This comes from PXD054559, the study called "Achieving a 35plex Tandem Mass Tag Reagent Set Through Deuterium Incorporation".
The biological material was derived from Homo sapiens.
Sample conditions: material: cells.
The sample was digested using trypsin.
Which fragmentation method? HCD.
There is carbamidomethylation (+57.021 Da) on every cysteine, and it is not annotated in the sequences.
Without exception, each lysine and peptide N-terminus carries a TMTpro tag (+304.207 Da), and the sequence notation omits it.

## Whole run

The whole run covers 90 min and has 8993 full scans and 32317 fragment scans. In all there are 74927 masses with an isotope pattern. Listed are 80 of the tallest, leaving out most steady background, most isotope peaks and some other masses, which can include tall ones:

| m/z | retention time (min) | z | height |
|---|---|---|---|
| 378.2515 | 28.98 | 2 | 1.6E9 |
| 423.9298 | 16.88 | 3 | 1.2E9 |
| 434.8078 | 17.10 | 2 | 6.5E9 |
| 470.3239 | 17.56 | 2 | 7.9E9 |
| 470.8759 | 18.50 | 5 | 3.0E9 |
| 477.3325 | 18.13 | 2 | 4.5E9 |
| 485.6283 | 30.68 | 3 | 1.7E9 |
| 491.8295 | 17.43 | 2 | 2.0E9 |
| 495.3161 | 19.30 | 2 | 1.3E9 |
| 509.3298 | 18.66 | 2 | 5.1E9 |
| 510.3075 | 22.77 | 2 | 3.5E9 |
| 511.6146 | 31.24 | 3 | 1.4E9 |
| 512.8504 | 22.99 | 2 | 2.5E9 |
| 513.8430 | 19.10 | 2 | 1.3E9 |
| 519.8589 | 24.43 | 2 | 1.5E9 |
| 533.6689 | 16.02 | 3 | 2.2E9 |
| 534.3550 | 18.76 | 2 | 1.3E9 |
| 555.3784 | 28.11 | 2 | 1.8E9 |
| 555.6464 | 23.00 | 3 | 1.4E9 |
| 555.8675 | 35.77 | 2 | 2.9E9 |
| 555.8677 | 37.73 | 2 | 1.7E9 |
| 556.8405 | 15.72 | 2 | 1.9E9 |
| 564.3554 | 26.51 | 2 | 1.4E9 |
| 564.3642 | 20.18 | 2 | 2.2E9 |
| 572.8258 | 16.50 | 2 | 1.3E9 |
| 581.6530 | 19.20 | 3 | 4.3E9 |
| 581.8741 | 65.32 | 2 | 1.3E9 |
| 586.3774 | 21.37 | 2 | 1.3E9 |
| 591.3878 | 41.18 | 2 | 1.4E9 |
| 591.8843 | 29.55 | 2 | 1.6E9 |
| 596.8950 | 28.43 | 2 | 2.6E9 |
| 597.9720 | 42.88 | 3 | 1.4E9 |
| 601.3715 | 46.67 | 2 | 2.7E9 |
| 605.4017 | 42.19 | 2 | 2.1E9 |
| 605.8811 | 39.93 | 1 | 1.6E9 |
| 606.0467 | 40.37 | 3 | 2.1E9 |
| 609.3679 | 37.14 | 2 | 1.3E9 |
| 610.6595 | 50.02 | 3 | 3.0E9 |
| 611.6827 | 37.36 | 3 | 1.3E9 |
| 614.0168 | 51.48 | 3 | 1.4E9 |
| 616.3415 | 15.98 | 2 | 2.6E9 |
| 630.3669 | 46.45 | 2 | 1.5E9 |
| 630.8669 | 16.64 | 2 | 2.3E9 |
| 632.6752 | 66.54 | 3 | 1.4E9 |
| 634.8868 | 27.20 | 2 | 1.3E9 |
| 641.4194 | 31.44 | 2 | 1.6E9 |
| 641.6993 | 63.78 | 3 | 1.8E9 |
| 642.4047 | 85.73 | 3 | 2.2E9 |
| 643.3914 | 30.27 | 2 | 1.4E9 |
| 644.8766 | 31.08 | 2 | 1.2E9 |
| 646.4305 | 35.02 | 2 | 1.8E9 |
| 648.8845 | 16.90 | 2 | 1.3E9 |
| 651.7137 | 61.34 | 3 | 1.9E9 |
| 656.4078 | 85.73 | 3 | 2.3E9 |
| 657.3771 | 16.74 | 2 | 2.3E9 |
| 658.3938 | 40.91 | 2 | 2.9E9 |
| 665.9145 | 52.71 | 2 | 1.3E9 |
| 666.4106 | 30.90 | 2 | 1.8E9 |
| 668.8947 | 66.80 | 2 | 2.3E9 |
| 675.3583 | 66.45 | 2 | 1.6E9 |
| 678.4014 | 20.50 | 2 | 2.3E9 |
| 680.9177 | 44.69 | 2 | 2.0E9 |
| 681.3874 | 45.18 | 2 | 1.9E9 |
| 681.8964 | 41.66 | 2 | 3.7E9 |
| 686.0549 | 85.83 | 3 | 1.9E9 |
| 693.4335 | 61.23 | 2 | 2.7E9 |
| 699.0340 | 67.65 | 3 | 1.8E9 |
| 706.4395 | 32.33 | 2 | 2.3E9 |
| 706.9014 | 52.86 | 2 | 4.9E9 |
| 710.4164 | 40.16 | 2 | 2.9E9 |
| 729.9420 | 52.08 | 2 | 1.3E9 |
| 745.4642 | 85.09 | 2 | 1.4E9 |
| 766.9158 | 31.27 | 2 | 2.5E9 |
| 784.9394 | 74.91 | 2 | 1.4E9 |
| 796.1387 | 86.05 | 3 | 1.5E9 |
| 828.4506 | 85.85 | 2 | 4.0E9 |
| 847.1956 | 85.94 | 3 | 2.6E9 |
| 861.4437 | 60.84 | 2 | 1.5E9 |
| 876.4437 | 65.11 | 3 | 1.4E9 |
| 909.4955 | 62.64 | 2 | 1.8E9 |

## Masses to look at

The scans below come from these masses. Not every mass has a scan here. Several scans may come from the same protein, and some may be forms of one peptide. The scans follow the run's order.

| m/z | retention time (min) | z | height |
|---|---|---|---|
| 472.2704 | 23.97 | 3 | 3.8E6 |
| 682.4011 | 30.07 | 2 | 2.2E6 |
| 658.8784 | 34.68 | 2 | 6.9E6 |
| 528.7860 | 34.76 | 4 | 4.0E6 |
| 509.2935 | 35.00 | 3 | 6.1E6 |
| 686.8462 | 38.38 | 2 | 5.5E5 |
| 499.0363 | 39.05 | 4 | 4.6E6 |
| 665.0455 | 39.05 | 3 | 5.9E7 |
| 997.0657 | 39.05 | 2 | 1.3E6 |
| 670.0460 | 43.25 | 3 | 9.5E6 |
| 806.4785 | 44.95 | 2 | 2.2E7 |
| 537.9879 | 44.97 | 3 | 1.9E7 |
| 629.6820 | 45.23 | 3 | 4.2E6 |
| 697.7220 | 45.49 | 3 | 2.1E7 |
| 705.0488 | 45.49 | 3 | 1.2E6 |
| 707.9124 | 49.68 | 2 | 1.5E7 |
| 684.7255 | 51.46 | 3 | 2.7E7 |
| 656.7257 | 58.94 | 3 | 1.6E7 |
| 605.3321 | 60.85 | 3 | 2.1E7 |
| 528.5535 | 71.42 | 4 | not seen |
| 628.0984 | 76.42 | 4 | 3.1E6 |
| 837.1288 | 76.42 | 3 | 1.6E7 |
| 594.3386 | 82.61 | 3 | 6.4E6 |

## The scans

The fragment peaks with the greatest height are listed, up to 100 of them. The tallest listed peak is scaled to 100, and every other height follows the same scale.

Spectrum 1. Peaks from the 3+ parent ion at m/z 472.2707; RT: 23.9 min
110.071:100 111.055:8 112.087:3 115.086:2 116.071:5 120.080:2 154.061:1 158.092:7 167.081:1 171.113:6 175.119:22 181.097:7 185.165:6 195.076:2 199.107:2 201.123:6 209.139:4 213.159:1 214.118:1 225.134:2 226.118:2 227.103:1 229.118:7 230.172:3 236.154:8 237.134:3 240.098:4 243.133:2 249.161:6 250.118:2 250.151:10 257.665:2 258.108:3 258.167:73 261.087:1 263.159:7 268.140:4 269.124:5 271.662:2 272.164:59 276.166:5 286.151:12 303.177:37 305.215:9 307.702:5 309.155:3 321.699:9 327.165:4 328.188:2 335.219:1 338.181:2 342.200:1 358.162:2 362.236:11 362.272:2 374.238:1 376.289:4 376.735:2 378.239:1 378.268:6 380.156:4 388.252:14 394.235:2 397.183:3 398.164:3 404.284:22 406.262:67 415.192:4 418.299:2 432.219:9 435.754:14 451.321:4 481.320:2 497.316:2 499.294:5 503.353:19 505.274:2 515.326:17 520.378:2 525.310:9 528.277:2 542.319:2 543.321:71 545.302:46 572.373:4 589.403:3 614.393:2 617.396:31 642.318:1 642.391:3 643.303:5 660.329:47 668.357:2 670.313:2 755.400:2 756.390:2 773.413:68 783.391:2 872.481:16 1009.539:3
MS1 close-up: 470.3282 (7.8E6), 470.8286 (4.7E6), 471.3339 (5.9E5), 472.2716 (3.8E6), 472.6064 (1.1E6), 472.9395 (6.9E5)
Best hit: THVLDIEQR
Match confidence: 0.99
Protein: Serine/threonine-protein kinase ATR (ATR, Q13535)
Peak identities: Imm-H = 110.07; Imm-R-NH3 = 112.09; y1-NH3 = 158.09; y1 = 175.12; VL-CO internal = 185.17; LD-CO internal = 201.12; HV-CO internal = 209.14; VL internal = 213.16; LD internal = 229.12; HV internal = 237.13; EQ-H2O internal = 240.10; IE internal = 243.13; EQ internal = 258.11; b2-H2O 2+ = 263.16; b2 2+ = 272.16; y2-NH3 = 286.15; y2 = 303.18; intact tag = 305.22; b3 2+ = 321.70; VLD internal = 328.19; LDI internal = 342.20; DIE internal = 358.16; b4 2+ = 378.24; a1 = 378.27; b1 = 406.26; y3-NH3 = 415.19; y3 = 432.22; b5 2+ = 435.75; y8 2+ = 505.27; a2 = 515.33; b2-H2O = 525.31; y4-NH3 = 528.28; b2 = 543.32; y4 = 545.30; a3 = 614.39; y5-H2O = 642.32; b3 = 642.39; y5-NH3 = 643.30; y5 = 660.33; y6-H2O = 755.40; y6-NH3 = 756.39; y6 = 773.41; y7 = 872.48; y8 = 1009.54

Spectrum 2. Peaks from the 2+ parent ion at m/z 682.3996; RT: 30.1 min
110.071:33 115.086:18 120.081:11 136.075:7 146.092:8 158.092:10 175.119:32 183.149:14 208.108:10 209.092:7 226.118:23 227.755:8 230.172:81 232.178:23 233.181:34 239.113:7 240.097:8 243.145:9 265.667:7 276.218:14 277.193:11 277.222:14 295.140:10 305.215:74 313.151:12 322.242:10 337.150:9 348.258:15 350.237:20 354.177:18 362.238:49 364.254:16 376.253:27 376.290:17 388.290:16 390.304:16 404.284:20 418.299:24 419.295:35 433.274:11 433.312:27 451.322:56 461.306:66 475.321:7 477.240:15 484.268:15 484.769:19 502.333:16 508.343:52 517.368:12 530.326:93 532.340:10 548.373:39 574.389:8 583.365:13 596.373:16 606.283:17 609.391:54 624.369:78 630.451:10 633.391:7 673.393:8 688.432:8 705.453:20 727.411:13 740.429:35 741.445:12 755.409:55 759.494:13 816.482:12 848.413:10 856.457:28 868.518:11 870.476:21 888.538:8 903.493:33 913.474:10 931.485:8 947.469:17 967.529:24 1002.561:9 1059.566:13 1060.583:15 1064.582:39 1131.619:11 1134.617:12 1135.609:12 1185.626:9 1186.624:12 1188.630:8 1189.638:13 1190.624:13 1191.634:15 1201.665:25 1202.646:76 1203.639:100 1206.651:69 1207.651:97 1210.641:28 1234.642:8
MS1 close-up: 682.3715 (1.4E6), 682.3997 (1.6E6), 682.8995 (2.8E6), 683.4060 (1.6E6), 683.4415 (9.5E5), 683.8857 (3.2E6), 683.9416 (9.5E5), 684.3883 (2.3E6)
Best hit: GVYMTGK
Match confidence: 0.99
Protein: Serine/threonine-protein kinase ATR (ATR, Q13535)
Peak identities: Imm-Y = 136.08; intact tag = 305.22; b1 = 362.24; a2 = 433.31; y1 = 451.32; b2 = 461.31; y2 = 508.34; a3 = 596.37; y3 = 609.39; b3 = 624.37; parent-H2O 2+ = 673.39; a4 = 727.41; y4 = 740.43; b4 = 755.41; b5 = 856.46; y5 = 903.49; b6 = 913.47; y6 = 1002.56

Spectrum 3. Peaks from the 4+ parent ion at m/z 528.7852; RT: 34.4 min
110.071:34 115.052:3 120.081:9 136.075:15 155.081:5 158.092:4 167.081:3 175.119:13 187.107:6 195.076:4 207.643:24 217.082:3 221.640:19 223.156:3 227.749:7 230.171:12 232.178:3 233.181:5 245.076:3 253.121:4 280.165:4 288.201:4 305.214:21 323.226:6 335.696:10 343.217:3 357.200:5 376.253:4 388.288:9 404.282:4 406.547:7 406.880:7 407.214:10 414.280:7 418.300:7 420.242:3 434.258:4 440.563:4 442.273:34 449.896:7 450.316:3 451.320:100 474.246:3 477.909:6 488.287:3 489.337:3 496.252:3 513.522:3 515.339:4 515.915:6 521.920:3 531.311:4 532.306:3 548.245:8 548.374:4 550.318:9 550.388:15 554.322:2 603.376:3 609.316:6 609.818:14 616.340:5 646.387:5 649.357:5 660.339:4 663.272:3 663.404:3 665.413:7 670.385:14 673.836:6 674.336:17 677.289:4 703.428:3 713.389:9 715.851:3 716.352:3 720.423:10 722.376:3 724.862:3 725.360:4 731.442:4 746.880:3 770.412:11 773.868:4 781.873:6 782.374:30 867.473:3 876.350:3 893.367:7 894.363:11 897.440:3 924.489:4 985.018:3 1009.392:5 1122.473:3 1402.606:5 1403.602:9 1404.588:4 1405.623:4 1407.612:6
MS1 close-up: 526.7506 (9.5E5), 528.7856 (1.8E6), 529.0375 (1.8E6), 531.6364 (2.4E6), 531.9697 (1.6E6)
Best hit: HLDFREDETDVK
Match confidence: 0.99
Protein: Serine/threonine-protein kinase ATR (ATR, Q13535)
Peak identities: Imm-H = 110.07; Imm-F = 120.08; b1 2+ = 221.64; intact tag = 305.21; b3 2+ = 335.70; b7 3+ = 406.55; b7 3+ iso1 = 406.88; b7 3+ iso2 = 407.21; a1 = 414.28; b1 = 442.27; y1 = 451.32; DFRE internal = 548.25; y2 = 550.39; b7 2+ = 609.32; y3 = 665.41; b3 = 670.39; b8 2+ = 673.84; b9-NH3 2+ = 715.85; b9-NH3 2+ iso1 = 716.35; b10 2+ = 781.87

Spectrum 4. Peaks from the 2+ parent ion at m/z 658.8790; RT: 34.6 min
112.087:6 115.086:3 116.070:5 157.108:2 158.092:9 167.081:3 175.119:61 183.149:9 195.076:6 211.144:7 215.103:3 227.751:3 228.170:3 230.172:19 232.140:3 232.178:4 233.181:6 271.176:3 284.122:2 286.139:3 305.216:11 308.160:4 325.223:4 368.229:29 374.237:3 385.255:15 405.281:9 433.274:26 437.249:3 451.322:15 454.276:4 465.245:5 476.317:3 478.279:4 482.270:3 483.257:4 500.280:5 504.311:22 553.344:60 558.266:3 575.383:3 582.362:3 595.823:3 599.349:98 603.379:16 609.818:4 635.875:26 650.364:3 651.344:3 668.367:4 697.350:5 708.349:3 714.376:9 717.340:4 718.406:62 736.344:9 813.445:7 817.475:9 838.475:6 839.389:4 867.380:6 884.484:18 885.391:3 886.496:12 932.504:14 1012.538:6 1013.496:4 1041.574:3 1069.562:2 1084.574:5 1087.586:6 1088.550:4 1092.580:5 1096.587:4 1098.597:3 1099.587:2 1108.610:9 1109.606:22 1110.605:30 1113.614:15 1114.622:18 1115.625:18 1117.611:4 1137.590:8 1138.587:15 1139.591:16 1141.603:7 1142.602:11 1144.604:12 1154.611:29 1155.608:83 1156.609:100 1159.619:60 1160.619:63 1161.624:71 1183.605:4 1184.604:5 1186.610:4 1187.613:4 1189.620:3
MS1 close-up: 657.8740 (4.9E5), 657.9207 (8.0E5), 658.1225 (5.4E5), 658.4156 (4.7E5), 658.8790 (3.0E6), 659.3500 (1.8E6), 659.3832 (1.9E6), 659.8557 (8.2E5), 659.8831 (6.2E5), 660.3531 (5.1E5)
Best hit: no confident match

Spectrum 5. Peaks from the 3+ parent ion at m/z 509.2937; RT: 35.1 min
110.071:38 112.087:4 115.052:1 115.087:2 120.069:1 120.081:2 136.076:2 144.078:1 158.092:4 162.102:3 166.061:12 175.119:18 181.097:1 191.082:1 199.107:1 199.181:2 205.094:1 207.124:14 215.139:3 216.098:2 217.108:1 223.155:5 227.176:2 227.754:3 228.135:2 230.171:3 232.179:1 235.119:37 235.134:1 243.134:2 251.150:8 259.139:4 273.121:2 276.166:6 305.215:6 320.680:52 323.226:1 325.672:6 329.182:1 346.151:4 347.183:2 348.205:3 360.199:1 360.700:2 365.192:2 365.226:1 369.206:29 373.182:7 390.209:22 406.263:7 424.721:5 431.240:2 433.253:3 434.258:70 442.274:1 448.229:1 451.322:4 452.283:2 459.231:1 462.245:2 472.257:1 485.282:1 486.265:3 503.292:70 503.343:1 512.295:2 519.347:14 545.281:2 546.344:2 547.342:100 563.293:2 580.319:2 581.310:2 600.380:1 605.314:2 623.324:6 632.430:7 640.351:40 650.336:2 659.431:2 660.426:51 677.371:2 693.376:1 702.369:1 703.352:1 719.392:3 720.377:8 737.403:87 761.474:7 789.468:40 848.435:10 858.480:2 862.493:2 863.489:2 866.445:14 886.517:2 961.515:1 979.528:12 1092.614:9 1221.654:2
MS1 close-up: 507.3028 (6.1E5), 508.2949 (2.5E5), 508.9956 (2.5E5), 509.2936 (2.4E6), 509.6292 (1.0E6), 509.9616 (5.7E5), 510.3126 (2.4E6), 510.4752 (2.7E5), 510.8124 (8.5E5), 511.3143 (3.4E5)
Best hit: EILEPHLNTR
Match confidence: 0.99
Protein: Serine/threonine-protein kinase ATR (ATR, Q13535)
Peak identities: Imm-H = 110.07; Imm-R-NH3 = 112.09; y1-NH3 = 158.09; y1 = 175.12; IL-CO internal = 199.18; PH-CO internal = 207.12; LE-CO internal = 215.14; NT internal = 216.10; HL-CO internal = 223.16; IL internal = 227.18; LN internal = 228.14; PH internal = 235.12; LE internal = 243.13; HL internal = 251.15; y2-NH3 = 259.14; y2 = 276.17; intact tag = 305.22; y5 2+ = 320.68; LNT internal = 329.18; PHL internal = 348.21; y6-H2O 2+ = 360.20; HLN internal = 365.19; y6 2+ = 369.21; y3-NH3 = 373.18; y3 = 390.21; a1 = 406.26; y7-H2O 2+ = 424.72; b1 = 434.26; PHLN internal = 462.25; y4-H2O = 485.28; y4-NH3 = 486.27; y4 = 503.29; b6 2+ = 512.30; a2 = 519.35; b2 = 547.34; PHLNT internal = 563.29; y5-NH3 = 623.32; a3 = 632.43; y5 = 640.35; b3 = 660.43; y6-H2O = 719.39; y6-NH3 = 720.38; y6 = 737.40; a4 = 761.47; b4 = 789.47; y7-H2O = 848.44; y7 = 866.45; b5 = 886.52; y8-H2O = 961.52; y8 = 979.53; y9 = 1092.61

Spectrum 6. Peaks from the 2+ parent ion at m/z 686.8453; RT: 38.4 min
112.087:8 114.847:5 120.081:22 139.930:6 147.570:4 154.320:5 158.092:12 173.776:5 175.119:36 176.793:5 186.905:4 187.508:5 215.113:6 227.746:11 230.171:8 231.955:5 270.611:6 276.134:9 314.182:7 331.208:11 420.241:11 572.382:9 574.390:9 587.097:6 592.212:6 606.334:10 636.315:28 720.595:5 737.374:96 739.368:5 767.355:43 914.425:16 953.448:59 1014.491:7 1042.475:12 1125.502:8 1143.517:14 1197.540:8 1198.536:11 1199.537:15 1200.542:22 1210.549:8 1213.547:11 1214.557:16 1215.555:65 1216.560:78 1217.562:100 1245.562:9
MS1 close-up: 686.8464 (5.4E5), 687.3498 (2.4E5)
Best hit: DTDMFQVGR
Match confidence: 0.99
Protein: E3 ubiquitin-protein ligase pellino homolog 2 (PELI2, Q9HAT8)
Peak identities: Imm-R-NH3 = 112.09; Imm-F = 120.08; y1-NH3 = 158.09; y1 = 175.12; y2-NH3 = 215.11; FQ internal = 276.13; y3-NH3 = 314.18; y3 = 331.21; b1 = 420.24; y5 = 606.33; b3 = 636.32; y6 = 737.37; b4 = 767.36; b5 = 914.43; y8 = 953.45; a6 = 1014.49; b6 = 1042.48

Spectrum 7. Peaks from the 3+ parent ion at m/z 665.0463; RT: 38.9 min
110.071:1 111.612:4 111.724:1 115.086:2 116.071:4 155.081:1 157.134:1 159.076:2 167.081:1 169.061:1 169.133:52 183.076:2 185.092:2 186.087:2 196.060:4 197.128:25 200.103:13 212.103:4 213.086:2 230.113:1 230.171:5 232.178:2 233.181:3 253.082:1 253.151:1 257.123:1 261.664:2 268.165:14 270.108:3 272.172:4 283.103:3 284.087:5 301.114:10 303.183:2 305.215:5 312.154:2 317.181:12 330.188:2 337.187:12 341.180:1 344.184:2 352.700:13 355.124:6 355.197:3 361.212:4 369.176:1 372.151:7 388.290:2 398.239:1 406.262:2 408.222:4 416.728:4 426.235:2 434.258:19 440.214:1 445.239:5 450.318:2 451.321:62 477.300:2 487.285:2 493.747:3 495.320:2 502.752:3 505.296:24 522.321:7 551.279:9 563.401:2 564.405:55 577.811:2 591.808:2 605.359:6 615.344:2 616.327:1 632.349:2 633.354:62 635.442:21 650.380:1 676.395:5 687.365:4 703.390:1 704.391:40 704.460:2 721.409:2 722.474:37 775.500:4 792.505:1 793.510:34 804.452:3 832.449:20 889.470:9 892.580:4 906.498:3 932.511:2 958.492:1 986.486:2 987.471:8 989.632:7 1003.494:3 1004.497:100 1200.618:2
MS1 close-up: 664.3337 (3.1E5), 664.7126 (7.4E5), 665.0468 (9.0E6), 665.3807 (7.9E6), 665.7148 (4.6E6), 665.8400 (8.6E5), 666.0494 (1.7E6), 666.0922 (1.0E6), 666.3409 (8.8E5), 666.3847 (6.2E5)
Best hit: EAQAQGDPVASAIK
Match confidence: 0.99
Protein: Ribosome quality control complex subunit NEMF (NEMF, O60524)
Peak identities: AS internal = 159.08; PV-CO internal = 169.13; DP-CO internal = 185.09; QG internal = 186.09; PV internal = 197.13; AQ internal = 200.10; ASA-H2O internal = 212.10; DP internal = 213.09; ASA internal = 230.11; AQG internal = 257.12; PVA internal = 268.17; GDP internal = 270.11; QGD internal = 301.11; intact tag = 305.22; DPV internal = 312.15; PVAS internal = 355.20; GDPV internal = 369.18; AQGD internal = 372.15; a1 = 406.26; PVASA internal = 426.24; b1 = 434.26; y1 = 451.32; a2 = 477.30; b2-H2O = 487.29; y7 2+ = 495.32; b2 = 505.30; y2 = 564.41; a3 = 605.36; b3-H2O = 615.34; b3-NH3 = 616.33; b3 = 633.35; y3 = 635.44; a4 = 676.40; b4-NH3 = 687.37; b4 = 704.39; y4-H2O = 704.46; y4 = 722.47; y5-H2O = 775.50; y5 = 793.51; a5 = 804.45; b5 = 832.45; b6 = 889.47; y6 = 892.58; b7-H2O = 986.49; b7-NH3 = 987.47; y7 = 989.63; b7 = 1004.50; b9 = 1200.62

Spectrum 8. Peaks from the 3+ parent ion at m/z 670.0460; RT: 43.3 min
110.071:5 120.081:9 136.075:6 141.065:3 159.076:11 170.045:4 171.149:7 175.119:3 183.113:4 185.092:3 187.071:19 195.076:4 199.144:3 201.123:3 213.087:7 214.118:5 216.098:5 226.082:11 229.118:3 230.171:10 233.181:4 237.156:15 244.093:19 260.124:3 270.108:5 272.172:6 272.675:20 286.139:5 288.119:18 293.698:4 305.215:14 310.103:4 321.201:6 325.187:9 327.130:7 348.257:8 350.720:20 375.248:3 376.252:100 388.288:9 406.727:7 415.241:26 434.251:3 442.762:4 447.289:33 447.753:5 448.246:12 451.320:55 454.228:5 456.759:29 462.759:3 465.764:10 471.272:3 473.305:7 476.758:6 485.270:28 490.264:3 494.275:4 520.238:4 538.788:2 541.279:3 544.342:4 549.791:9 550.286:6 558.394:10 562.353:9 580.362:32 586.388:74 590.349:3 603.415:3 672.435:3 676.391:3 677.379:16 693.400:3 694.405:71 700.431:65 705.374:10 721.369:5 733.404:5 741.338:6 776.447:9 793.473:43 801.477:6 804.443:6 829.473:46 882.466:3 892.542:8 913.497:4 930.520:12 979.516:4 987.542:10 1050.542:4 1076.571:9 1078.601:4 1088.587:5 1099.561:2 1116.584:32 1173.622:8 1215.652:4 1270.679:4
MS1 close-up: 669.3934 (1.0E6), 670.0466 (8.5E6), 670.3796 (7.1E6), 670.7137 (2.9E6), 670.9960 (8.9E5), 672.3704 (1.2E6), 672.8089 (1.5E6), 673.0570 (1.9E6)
Best hit: APLNETGEVVNEK
Match confidence: 0.99
Protein: Serine/threonine-protein kinase ATR (ATR, Q13535)
Peak identities: TG-H2O internal = 141.07; TG internal = 159.08; VV-CO internal = 171.15; GE internal = 187.07; VV internal = 199.14; EV-CO internal = 201.12; VN internal = 214.12; NE-CO internal = 216.10; NE-H2O internal = 226.08; EV internal = 229.12; NE internal = 244.09; ETG-H2O internal = 270.11; GEV internal = 286.14; ETG internal = 288.12; intact tag = 305.22; PLN internal = 325.19; a1 = 348.26; b1 = 376.25; y1 = 451.32; PLNE internal = 454.23; b2 = 473.31; a3 = 558.39; y2-H2O = 562.35; y2 = 580.36; b3 = 586.39; a4 = 672.44; y3-H2O = 676.39; y3-NH3 = 677.38; y3 = 694.41; b4 = 700.43; y4-NH3 = 776.45; y4 = 793.47; a5 = 801.48; b5 = 829.47; y5 = 892.54; b6-NH3 = 913.50; b6 = 930.52; b7 = 987.54; y7 = 1078.60; a8 = 1088.59; b8-NH3 = 1099.56; b8 = 1116.58; b9 = 1215.65

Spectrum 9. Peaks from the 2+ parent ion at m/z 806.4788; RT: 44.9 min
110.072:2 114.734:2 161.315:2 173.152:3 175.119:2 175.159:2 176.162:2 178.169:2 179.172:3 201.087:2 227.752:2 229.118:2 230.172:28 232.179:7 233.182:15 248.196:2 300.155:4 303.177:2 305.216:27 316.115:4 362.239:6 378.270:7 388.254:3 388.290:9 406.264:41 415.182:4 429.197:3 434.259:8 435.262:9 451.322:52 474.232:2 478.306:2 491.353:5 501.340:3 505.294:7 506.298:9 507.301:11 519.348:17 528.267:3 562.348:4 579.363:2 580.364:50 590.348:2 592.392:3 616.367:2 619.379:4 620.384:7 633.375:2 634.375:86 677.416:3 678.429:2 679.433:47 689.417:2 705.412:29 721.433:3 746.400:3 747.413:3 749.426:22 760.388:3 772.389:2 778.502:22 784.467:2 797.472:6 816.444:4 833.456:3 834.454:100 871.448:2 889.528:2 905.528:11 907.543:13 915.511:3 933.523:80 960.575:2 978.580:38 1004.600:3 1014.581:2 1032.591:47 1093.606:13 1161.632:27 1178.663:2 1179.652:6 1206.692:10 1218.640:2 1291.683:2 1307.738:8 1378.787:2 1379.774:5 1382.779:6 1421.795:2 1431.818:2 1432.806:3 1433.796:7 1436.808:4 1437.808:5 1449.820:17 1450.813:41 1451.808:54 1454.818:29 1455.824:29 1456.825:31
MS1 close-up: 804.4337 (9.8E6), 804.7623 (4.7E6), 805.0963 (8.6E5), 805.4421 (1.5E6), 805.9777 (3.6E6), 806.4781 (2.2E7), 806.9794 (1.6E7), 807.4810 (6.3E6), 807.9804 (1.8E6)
Best hit: TLDAEVVEK
Match confidence: 0.99
Protein: Negative elongation factor A (NELFA, Q9H3P2)
Peak identities: AE internal = 201.09; LD internal = 229.12; LDA internal = 300.16; intact tag = 305.22; DAE internal = 316.12; a1 = 378.27; b1 = 406.26; DAEV internal = 415.18; LDAE internal = 429.20; y1 = 451.32; a2 = 491.35; b2-H2O = 501.34; b2 = 519.35; y2-H2O = 562.35; y2 = 580.36; b3-H2O = 616.37; b3 = 634.38; a4 = 677.42; y3 = 679.43; b4 = 705.41; y4 = 778.50; parent-H2O 2+ = 797.47; b5-H2O = 816.44; b5 = 834.45; y5-H2O = 889.53; a6 = 905.53; y5 = 907.54; b6-H2O = 915.51; b6 = 933.52; y6-H2O = 960.58; y6 = 978.58; a7 = 1004.60; b7-H2O = 1014.58; b7 = 1032.59; y7 = 1093.61; b8 = 1161.63; y8 = 1206.69

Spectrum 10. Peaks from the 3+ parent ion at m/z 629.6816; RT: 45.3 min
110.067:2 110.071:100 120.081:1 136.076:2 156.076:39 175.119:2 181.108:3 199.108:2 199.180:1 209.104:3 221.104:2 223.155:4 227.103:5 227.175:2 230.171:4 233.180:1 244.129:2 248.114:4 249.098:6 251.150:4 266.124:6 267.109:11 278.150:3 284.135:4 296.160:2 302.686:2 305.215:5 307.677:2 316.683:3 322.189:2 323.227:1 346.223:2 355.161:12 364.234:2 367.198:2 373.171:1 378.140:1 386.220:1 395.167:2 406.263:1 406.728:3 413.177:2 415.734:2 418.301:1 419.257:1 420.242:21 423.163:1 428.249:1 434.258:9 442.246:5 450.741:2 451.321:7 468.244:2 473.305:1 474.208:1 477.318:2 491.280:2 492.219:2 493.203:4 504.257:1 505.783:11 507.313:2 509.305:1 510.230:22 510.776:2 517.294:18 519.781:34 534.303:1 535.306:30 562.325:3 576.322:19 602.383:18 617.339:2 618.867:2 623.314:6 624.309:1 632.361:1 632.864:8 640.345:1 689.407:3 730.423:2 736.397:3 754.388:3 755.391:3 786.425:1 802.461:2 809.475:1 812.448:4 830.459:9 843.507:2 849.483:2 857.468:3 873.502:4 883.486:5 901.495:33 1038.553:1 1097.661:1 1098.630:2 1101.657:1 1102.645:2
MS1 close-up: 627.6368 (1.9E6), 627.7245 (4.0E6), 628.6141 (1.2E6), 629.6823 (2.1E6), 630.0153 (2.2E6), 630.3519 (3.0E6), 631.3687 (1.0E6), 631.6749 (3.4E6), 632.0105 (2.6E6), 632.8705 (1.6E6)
Best hit: ETPPTAHLILPEQH
Match confidence: 0.99
Protein: Ankyrin repeat and KH domain-containing protein 1 (ANKHD1, Q8IWZ3)
Peak identities: Imm-H = 110.07; y1 = 156.08; AH-CO internal = 181.11; TP internal = 199.11; LI-CO internal = 199.18; AH internal = 209.10; HL-CO internal = 223.16; PE internal = 227.10; LI internal = 227.18; HL internal = 251.15; y2-H2O = 266.12; y2-NH3 = 267.11; TPP-H2O internal = 278.15; y2 = 284.14; TPP internal = 296.16; intact tag = 305.22; AHL internal = 322.19; PEQ internal = 355.16; HLI internal = 364.23; PPTA internal = 367.20; y3-H2O = 395.17; a1 = 406.26; y3 = 413.18; b1 = 434.26; LPEQ internal = 468.24; HLIL internal = 477.32; y4-H2O = 492.22; y4-NH3 = 493.20; PPTAH internal = 504.26; a2 = 507.31; y4 = 510.23; b7-H2O 2+ = 510.78; b2-H2O = 517.29; b7 2+ = 519.78; b2 = 535.31; b8 2+ = 576.32; PPTAHL internal = 617.34; y5 = 623.31; b3 = 632.36; b9 2+ = 632.86; b10 2+ = 689.41; y6 = 736.40; b12 2+ = 802.46; b5-H2O = 812.45; b5 = 830.46; y7 = 849.48; a6 = 873.50; b6-H2O = 883.49; b6 = 901.50; b7 = 1038.55

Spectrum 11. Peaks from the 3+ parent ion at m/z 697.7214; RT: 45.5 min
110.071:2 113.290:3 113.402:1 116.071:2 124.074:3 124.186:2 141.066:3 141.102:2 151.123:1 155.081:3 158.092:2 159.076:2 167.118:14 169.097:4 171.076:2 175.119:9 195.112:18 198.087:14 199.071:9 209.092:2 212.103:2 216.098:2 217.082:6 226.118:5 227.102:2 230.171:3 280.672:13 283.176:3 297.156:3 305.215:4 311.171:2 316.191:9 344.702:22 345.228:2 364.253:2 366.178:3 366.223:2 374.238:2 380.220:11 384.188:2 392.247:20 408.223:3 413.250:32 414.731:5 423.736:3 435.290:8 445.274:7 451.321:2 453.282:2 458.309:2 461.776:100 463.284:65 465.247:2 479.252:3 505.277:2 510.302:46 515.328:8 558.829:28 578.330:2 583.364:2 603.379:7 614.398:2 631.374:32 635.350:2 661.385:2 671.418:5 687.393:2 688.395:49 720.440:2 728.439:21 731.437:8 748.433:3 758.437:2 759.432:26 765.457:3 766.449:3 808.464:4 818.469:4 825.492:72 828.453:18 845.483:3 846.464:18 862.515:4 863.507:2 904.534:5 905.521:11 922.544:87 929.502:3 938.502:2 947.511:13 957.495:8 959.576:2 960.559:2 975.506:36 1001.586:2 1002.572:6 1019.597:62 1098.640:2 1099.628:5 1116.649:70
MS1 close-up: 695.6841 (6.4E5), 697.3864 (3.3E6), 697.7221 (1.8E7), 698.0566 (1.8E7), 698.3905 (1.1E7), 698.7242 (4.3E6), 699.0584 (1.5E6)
Best hit: SAPAGASEPPPPGGVGLGIR
Match confidence: 0.99
Protein: Ankyrin repeat and KH domain-containing protein 1 (ANKHD1, Q8IWZ3)
Peak identities: AS-H2O internal = 141.07; AP-CO internal = 141.10; PG internal = 155.08; y1-NH3 = 158.09; AS internal = 159.08; PP-CO internal = 167.12; AP internal = 169.10; y1 = 175.12; PP internal = 195.11; GAS-H2O internal = 198.09; SE-H2O internal = 199.07; EP-H2O internal = 209.09; PGG internal = 212.10; GAS internal = 216.10; SE internal = 217.08; PAG internal = 226.12; EP internal = 227.10; APAG internal = 297.16; intact tag = 305.22; PGGV internal = 311.17; y3 = 345.23; a1 = 364.25; PAGAS internal = 384.19; b1 = 392.25; PPGGV internal = 408.22; y9 2+ = 413.25; a2 = 435.29; b2-H2O = 445.27; y4 = 458.31; y10 2+ = 461.78; b2 = 463.28; PPGGVG internal = 465.25; PPPGGV internal = 505.28; y11 2+ = 510.30; y5 = 515.33; y12 2+ = 558.83; a4 = 603.38; y6 = 614.40; b4 = 631.37; y7 = 671.42; b5 = 688.40; y8 = 728.44; a6 = 731.44; b6 = 759.43; y9-NH3 = 808.46; a7 = 818.47; y9 = 825.49; b7-H2O = 828.45; b7 = 846.46; y10-NH3 = 905.52; y10 = 922.54; a8 = 947.51; b8-H2O = 957.50; b8 = 975.51; y11-NH3 = 1002.57; y11 = 1019.60; y12-NH3 = 1099.63; y12 = 1116.65

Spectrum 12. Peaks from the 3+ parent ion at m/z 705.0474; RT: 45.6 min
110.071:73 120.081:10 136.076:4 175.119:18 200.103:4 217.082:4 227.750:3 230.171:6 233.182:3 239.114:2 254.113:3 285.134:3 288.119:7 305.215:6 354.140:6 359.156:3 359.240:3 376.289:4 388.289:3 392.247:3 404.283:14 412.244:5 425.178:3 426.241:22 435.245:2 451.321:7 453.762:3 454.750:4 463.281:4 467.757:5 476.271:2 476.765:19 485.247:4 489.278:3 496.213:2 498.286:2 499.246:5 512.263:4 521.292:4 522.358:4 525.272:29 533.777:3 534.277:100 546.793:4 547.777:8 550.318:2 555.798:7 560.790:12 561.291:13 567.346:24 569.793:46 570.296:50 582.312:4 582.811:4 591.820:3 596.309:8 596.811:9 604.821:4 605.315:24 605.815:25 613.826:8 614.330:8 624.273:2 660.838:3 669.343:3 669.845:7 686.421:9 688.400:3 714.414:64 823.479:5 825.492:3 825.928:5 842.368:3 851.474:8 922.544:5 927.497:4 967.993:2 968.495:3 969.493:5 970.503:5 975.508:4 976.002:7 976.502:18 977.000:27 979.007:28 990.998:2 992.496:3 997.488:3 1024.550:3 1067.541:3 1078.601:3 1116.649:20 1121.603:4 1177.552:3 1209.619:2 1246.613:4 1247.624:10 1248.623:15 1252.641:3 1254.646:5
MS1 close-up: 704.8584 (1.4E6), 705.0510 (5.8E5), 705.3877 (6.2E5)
Best hit: SAPAGASEPPPPGGVGLGIR and a sodium ion in place of a proton (+21.982 Da), position not fixed by the fragments
Match confidence: 0.30
Protein: Ankyrin repeat and KH domain-containing protein 1 (ANKHD1, Q8IWZ3), if the peptide is right
Peak identities: y1 = 175.12; intact tag = 305.22; b1 = 392.25; b2 = 463.28; y12-NH3 2+ = 550.32; y14-NH3 2+ = 669.34; b5 = 688.40; y9 = 825.49; y18 2+ = 825.93; y10 = 922.54; a8 = 969.49; a8 iso1 = 970.50; b8 = 997.49; y12 = 1116.65

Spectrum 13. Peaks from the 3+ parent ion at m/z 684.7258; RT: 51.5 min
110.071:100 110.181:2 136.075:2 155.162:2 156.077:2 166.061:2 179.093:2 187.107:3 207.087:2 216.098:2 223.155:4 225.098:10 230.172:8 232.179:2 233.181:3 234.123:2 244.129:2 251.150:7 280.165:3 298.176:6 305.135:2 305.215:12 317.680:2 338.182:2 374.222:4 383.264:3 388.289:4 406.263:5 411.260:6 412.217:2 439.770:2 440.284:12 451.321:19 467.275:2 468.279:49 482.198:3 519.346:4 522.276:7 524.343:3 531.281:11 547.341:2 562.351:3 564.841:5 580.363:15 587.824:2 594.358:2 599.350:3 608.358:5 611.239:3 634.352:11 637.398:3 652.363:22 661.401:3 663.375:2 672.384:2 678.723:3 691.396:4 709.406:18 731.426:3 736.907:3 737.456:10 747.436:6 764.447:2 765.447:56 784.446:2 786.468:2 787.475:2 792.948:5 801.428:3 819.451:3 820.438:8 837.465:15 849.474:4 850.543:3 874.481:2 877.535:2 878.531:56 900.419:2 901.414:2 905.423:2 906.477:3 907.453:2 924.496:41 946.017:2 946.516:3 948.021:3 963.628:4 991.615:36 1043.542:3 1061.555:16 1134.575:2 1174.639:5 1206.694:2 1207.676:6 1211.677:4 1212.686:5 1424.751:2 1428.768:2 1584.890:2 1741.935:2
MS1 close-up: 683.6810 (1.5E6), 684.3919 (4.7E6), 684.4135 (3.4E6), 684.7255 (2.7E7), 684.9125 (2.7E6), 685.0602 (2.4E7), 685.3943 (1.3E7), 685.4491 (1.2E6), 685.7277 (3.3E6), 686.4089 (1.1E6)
Best hit: YPSLLLHSQEEK
Match confidence: 0.99
Protein: Ankyrin repeat and KH domain-containing protein 1 (ANKHD1, Q8IWZ3)
Peak identities: Imm-H = 110.07; Imm-Y = 136.08; HS-H2O internal = 207.09; SQ internal = 216.10; LH-CO internal = 223.16; HS internal = 225.10; LH internal = 251.15; PSL-H2O internal = 280.17; PSL internal = 298.18; intact tag = 305.22; LHS internal = 338.18; PSLL internal = 411.26; a1 = 440.28; y1 = 451.32; b1 = 468.28; HSQE internal = 482.20; y6-H2O 2+ = 522.28; PSLLL internal = 524.34; y6 2+ = 531.28; y2-H2O = 562.35; b7 2+ = 564.84; y2 = 580.36; y7 2+ = 587.82; b8-H2O 2+ = 599.35; b8 2+ = 608.36; b3-H2O = 634.35; b3 = 652.36; PSLLLH internal = 661.40; b9-H2O 2+ = 663.38; b9 2+ = 672.38; parent-H2O 3+ = 678.72; y3-H2O = 691.40; y3 = 709.41; b10 2+ = 736.91; a4 = 737.46; b4-H2O = 747.44; b4 = 765.45; y11 2+ = 792.95; b11 2+ = 801.43; y4-H2O = 819.45; y4-NH3 = 820.44; y4 = 837.47; b5 = 878.53; y5-H2O = 906.48; y5 = 924.50; b6 = 991.62; y6-H2O = 1043.54; y6 = 1061.56; y7 = 1174.64; y11 = 1584.89

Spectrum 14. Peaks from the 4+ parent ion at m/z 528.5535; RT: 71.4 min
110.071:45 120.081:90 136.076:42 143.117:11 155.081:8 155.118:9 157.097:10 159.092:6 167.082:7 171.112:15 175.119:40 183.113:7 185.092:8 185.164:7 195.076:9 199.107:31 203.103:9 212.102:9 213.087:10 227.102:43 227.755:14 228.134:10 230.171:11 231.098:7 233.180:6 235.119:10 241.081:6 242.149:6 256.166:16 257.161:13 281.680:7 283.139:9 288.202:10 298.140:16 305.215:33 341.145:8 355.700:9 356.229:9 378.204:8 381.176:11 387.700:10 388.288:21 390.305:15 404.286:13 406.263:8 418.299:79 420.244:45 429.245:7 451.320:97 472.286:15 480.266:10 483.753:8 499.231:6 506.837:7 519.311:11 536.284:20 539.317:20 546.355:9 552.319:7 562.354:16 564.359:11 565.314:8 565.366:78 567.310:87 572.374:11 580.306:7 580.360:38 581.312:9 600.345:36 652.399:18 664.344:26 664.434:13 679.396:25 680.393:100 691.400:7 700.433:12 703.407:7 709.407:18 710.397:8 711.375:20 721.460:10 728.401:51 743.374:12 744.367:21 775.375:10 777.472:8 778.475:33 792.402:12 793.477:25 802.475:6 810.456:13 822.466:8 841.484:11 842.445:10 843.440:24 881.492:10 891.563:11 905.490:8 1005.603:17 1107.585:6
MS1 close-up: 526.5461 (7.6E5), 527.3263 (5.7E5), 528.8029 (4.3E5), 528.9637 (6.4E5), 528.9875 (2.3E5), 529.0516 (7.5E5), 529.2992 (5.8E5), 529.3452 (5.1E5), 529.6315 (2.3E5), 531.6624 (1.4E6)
Best hit: not identified

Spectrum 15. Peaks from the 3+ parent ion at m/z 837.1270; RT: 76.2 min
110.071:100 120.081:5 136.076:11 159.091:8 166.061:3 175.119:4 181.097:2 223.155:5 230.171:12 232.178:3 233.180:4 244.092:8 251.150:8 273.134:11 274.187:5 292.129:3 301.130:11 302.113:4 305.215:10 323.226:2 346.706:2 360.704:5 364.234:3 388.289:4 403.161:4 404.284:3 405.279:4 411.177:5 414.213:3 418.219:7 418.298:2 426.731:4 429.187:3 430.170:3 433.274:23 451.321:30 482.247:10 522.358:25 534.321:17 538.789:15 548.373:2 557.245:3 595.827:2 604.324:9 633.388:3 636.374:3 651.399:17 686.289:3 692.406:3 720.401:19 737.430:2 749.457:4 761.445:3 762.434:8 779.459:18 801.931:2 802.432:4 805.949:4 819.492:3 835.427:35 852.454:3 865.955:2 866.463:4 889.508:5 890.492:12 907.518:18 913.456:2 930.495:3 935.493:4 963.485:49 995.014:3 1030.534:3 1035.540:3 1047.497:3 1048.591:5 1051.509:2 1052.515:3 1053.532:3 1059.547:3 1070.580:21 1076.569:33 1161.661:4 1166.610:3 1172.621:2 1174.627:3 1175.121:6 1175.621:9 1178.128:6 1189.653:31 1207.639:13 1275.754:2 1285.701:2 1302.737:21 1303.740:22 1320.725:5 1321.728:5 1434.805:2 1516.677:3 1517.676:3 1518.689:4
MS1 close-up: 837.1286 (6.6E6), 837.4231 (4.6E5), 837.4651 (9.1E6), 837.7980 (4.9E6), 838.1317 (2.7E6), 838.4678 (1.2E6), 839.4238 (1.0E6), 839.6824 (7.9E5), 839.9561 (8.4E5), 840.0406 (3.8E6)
Best hit: QTWDQLLLHYQQEAK
Match confidence: 0.99
Protein: Kinetochore-associated protein DSN1 homolog (DSN1, Q9H410)
Peak identities: Imm-H = 110.07; Imm-Y = 136.08; Imm-W = 159.09; LH-CO internal = 223.16; DQ internal = 244.09; LH internal = 251.15; HY-CO internal = 273.13; YQ internal = 292.13; HY internal = 301.13; WD internal = 302.11; intact tag = 305.22; LLH internal = 364.23; TWD internal = 403.16; a1 = 405.28; LHY internal = 414.21; HYQ internal = 429.19; WDQ internal = 430.17; b1 = 433.27; y1 = 451.32; y2 = 522.36; b2 = 534.32; HYQQ internal = 557.25; y7 2+ = 604.32; y3-H2O = 633.39; y3 = 651.40; a3 = 692.41; b3 = 720.40; y4-H2O = 761.45; y4-NH3 = 762.43; y4 = 779.46; b10 2+ = 801.93; b4 = 835.43; b11 2+ = 865.96; b11 2+ iso1 = 866.46; y5-H2O = 889.51; y5-NH3 = 890.49; y5 = 907.52; a5 = 935.49; b5 = 963.49; y14-NH3 2+ = 1030.53; b6-NH3 = 1059.55; y6 = 1070.58; b6 = 1076.57; a7 = 1161.66; b7-NH3 = 1172.62; b7 = 1189.65; y7 = 1207.64; b8-NH3 = 1285.70; b8 = 1302.74; b8 iso1 = 1303.74; y8 = 1320.73; y8 iso1 = 1321.73

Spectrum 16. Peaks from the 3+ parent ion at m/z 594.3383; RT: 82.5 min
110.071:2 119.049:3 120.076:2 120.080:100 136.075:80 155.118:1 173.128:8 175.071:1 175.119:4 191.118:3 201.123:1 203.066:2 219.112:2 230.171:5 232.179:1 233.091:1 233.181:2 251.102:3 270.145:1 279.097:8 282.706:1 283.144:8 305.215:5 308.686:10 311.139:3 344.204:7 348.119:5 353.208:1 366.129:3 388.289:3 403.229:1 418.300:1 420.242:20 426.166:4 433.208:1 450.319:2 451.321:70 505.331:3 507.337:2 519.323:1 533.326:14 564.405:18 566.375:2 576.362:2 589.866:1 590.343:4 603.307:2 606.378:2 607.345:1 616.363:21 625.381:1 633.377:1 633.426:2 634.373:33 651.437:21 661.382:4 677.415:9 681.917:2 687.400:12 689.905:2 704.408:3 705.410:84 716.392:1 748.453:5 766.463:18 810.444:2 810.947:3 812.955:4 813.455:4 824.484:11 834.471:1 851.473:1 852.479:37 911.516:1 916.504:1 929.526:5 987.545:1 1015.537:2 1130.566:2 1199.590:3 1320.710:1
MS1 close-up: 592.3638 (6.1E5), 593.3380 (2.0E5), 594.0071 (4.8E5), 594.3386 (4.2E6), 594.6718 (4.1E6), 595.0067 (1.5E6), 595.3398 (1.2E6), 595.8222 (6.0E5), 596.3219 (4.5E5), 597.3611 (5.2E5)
Best hit: DITAFYDSLK
Match confidence: 0.99
Protein: Serine/threonine-protein kinase ATR (ATR, Q13535)
Peak identities: Imm-F = 120.08; Imm-Y = 136.08; SL-CO internal = 173.13; DS-CO internal = 175.07; AF-CO internal = 191.12; SL internal = 201.12; DS internal = 203.07; AF internal = 219.11; YD-CO internal = 251.10; YD internal = 279.10; y2 2+ = 282.71; FY-CO internal = 283.14; intact tag = 305.22; FY internal = 311.14; YDS-H2O internal = 348.12; YDS internal = 366.13; b1 = 420.24; FYD internal = 426.17; y1 = 451.32; a2 = 505.33; b2 = 533.33; y2 = 564.41; a3 = 606.38; b3-H2O = 616.36; y3-H2O = 633.43; b3 = 634.37; y3 = 651.44; a4 = 677.42; b4-H2O = 687.40; b4 = 705.41; y4-H2O = 748.45; y4 = 766.46; a5 = 824.48; b5-H2O = 834.47; b5 = 852.48; y5-H2O = 911.52; y5 = 929.53; a6 = 987.55; b6 = 1015.54; b7 = 1130.57; b8-H2O = 1199.59

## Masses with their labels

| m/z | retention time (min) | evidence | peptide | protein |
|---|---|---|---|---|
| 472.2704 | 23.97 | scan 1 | THVLDIEQR | ATR |
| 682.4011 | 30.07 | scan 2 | GVYMTGK | ATR |
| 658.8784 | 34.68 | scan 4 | no label | - |
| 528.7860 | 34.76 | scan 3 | HLDFREDETDVK | ATR |
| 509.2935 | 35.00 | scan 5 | EILEPHLNTR | ATR |
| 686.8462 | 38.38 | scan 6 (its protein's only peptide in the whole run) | DTDMFQVGR | PELI2 (rests on one peptide) |
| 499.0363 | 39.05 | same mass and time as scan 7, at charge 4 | EAQAQGDPVASAIK | NEMF |
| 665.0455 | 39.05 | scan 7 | EAQAQGDPVASAIK | NEMF |
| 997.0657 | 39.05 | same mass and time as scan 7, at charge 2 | EAQAQGDPVASAIK | NEMF |
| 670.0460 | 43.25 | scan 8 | APLNETGEVVNEK | ATR |
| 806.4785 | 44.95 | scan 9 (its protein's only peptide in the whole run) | TLDAEVVEK | NELFA (rests on one peptide) |
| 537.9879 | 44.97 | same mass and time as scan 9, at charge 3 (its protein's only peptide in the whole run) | TLDAEVVEK | NELFA (rests on one peptide) |
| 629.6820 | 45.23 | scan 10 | ETPPTAHLILPEQH | ANKHD1 |
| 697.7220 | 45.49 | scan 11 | SAPAGASEPPPPGGVGLGIR | ANKHD1 |
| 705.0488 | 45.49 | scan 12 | SAPAGASEPPPPGGVGLGIR with a sodium ion in place of a proton (+21.982 Da) (unlocalised) (only a guess) | ANKHD1, if the peptide is right |
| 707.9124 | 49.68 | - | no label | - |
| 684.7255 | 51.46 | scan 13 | YPSLLLHSQEEK | ANKHD1 |
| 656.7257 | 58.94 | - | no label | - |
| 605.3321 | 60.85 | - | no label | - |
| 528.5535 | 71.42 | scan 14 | no label | - |
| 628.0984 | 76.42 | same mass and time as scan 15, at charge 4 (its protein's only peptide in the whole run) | QTWDQLLLHYQQEAK | DSN1 (rests on one peptide) |
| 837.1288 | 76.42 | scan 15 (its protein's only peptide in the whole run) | QTWDQLLLHYQQEAK | DSN1 (rests on one peptide) |
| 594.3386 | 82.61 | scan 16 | DITAFYDSLK | ATR |

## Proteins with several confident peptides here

- Scans 1, 2, 3, 5, 8 and 16: 6 peptides of Serine/threonine-protein kinase ATR (ATR, Q13535). These scans cover residues 792-803, 1452-1461, 1815-1824, 2398-2404, 2575-2587 and 2590-2598 of its 2644 residues.
- Scans 10, 11 and 13: 3 peptides of Ankyrin repeat and KH domain-containing protein 1 (ANKHD1, Q8IWZ3). These scans cover residues 23-42, 1552-1565 and 1625-1636 of its 2542 residues. Scan 12 may belong here too.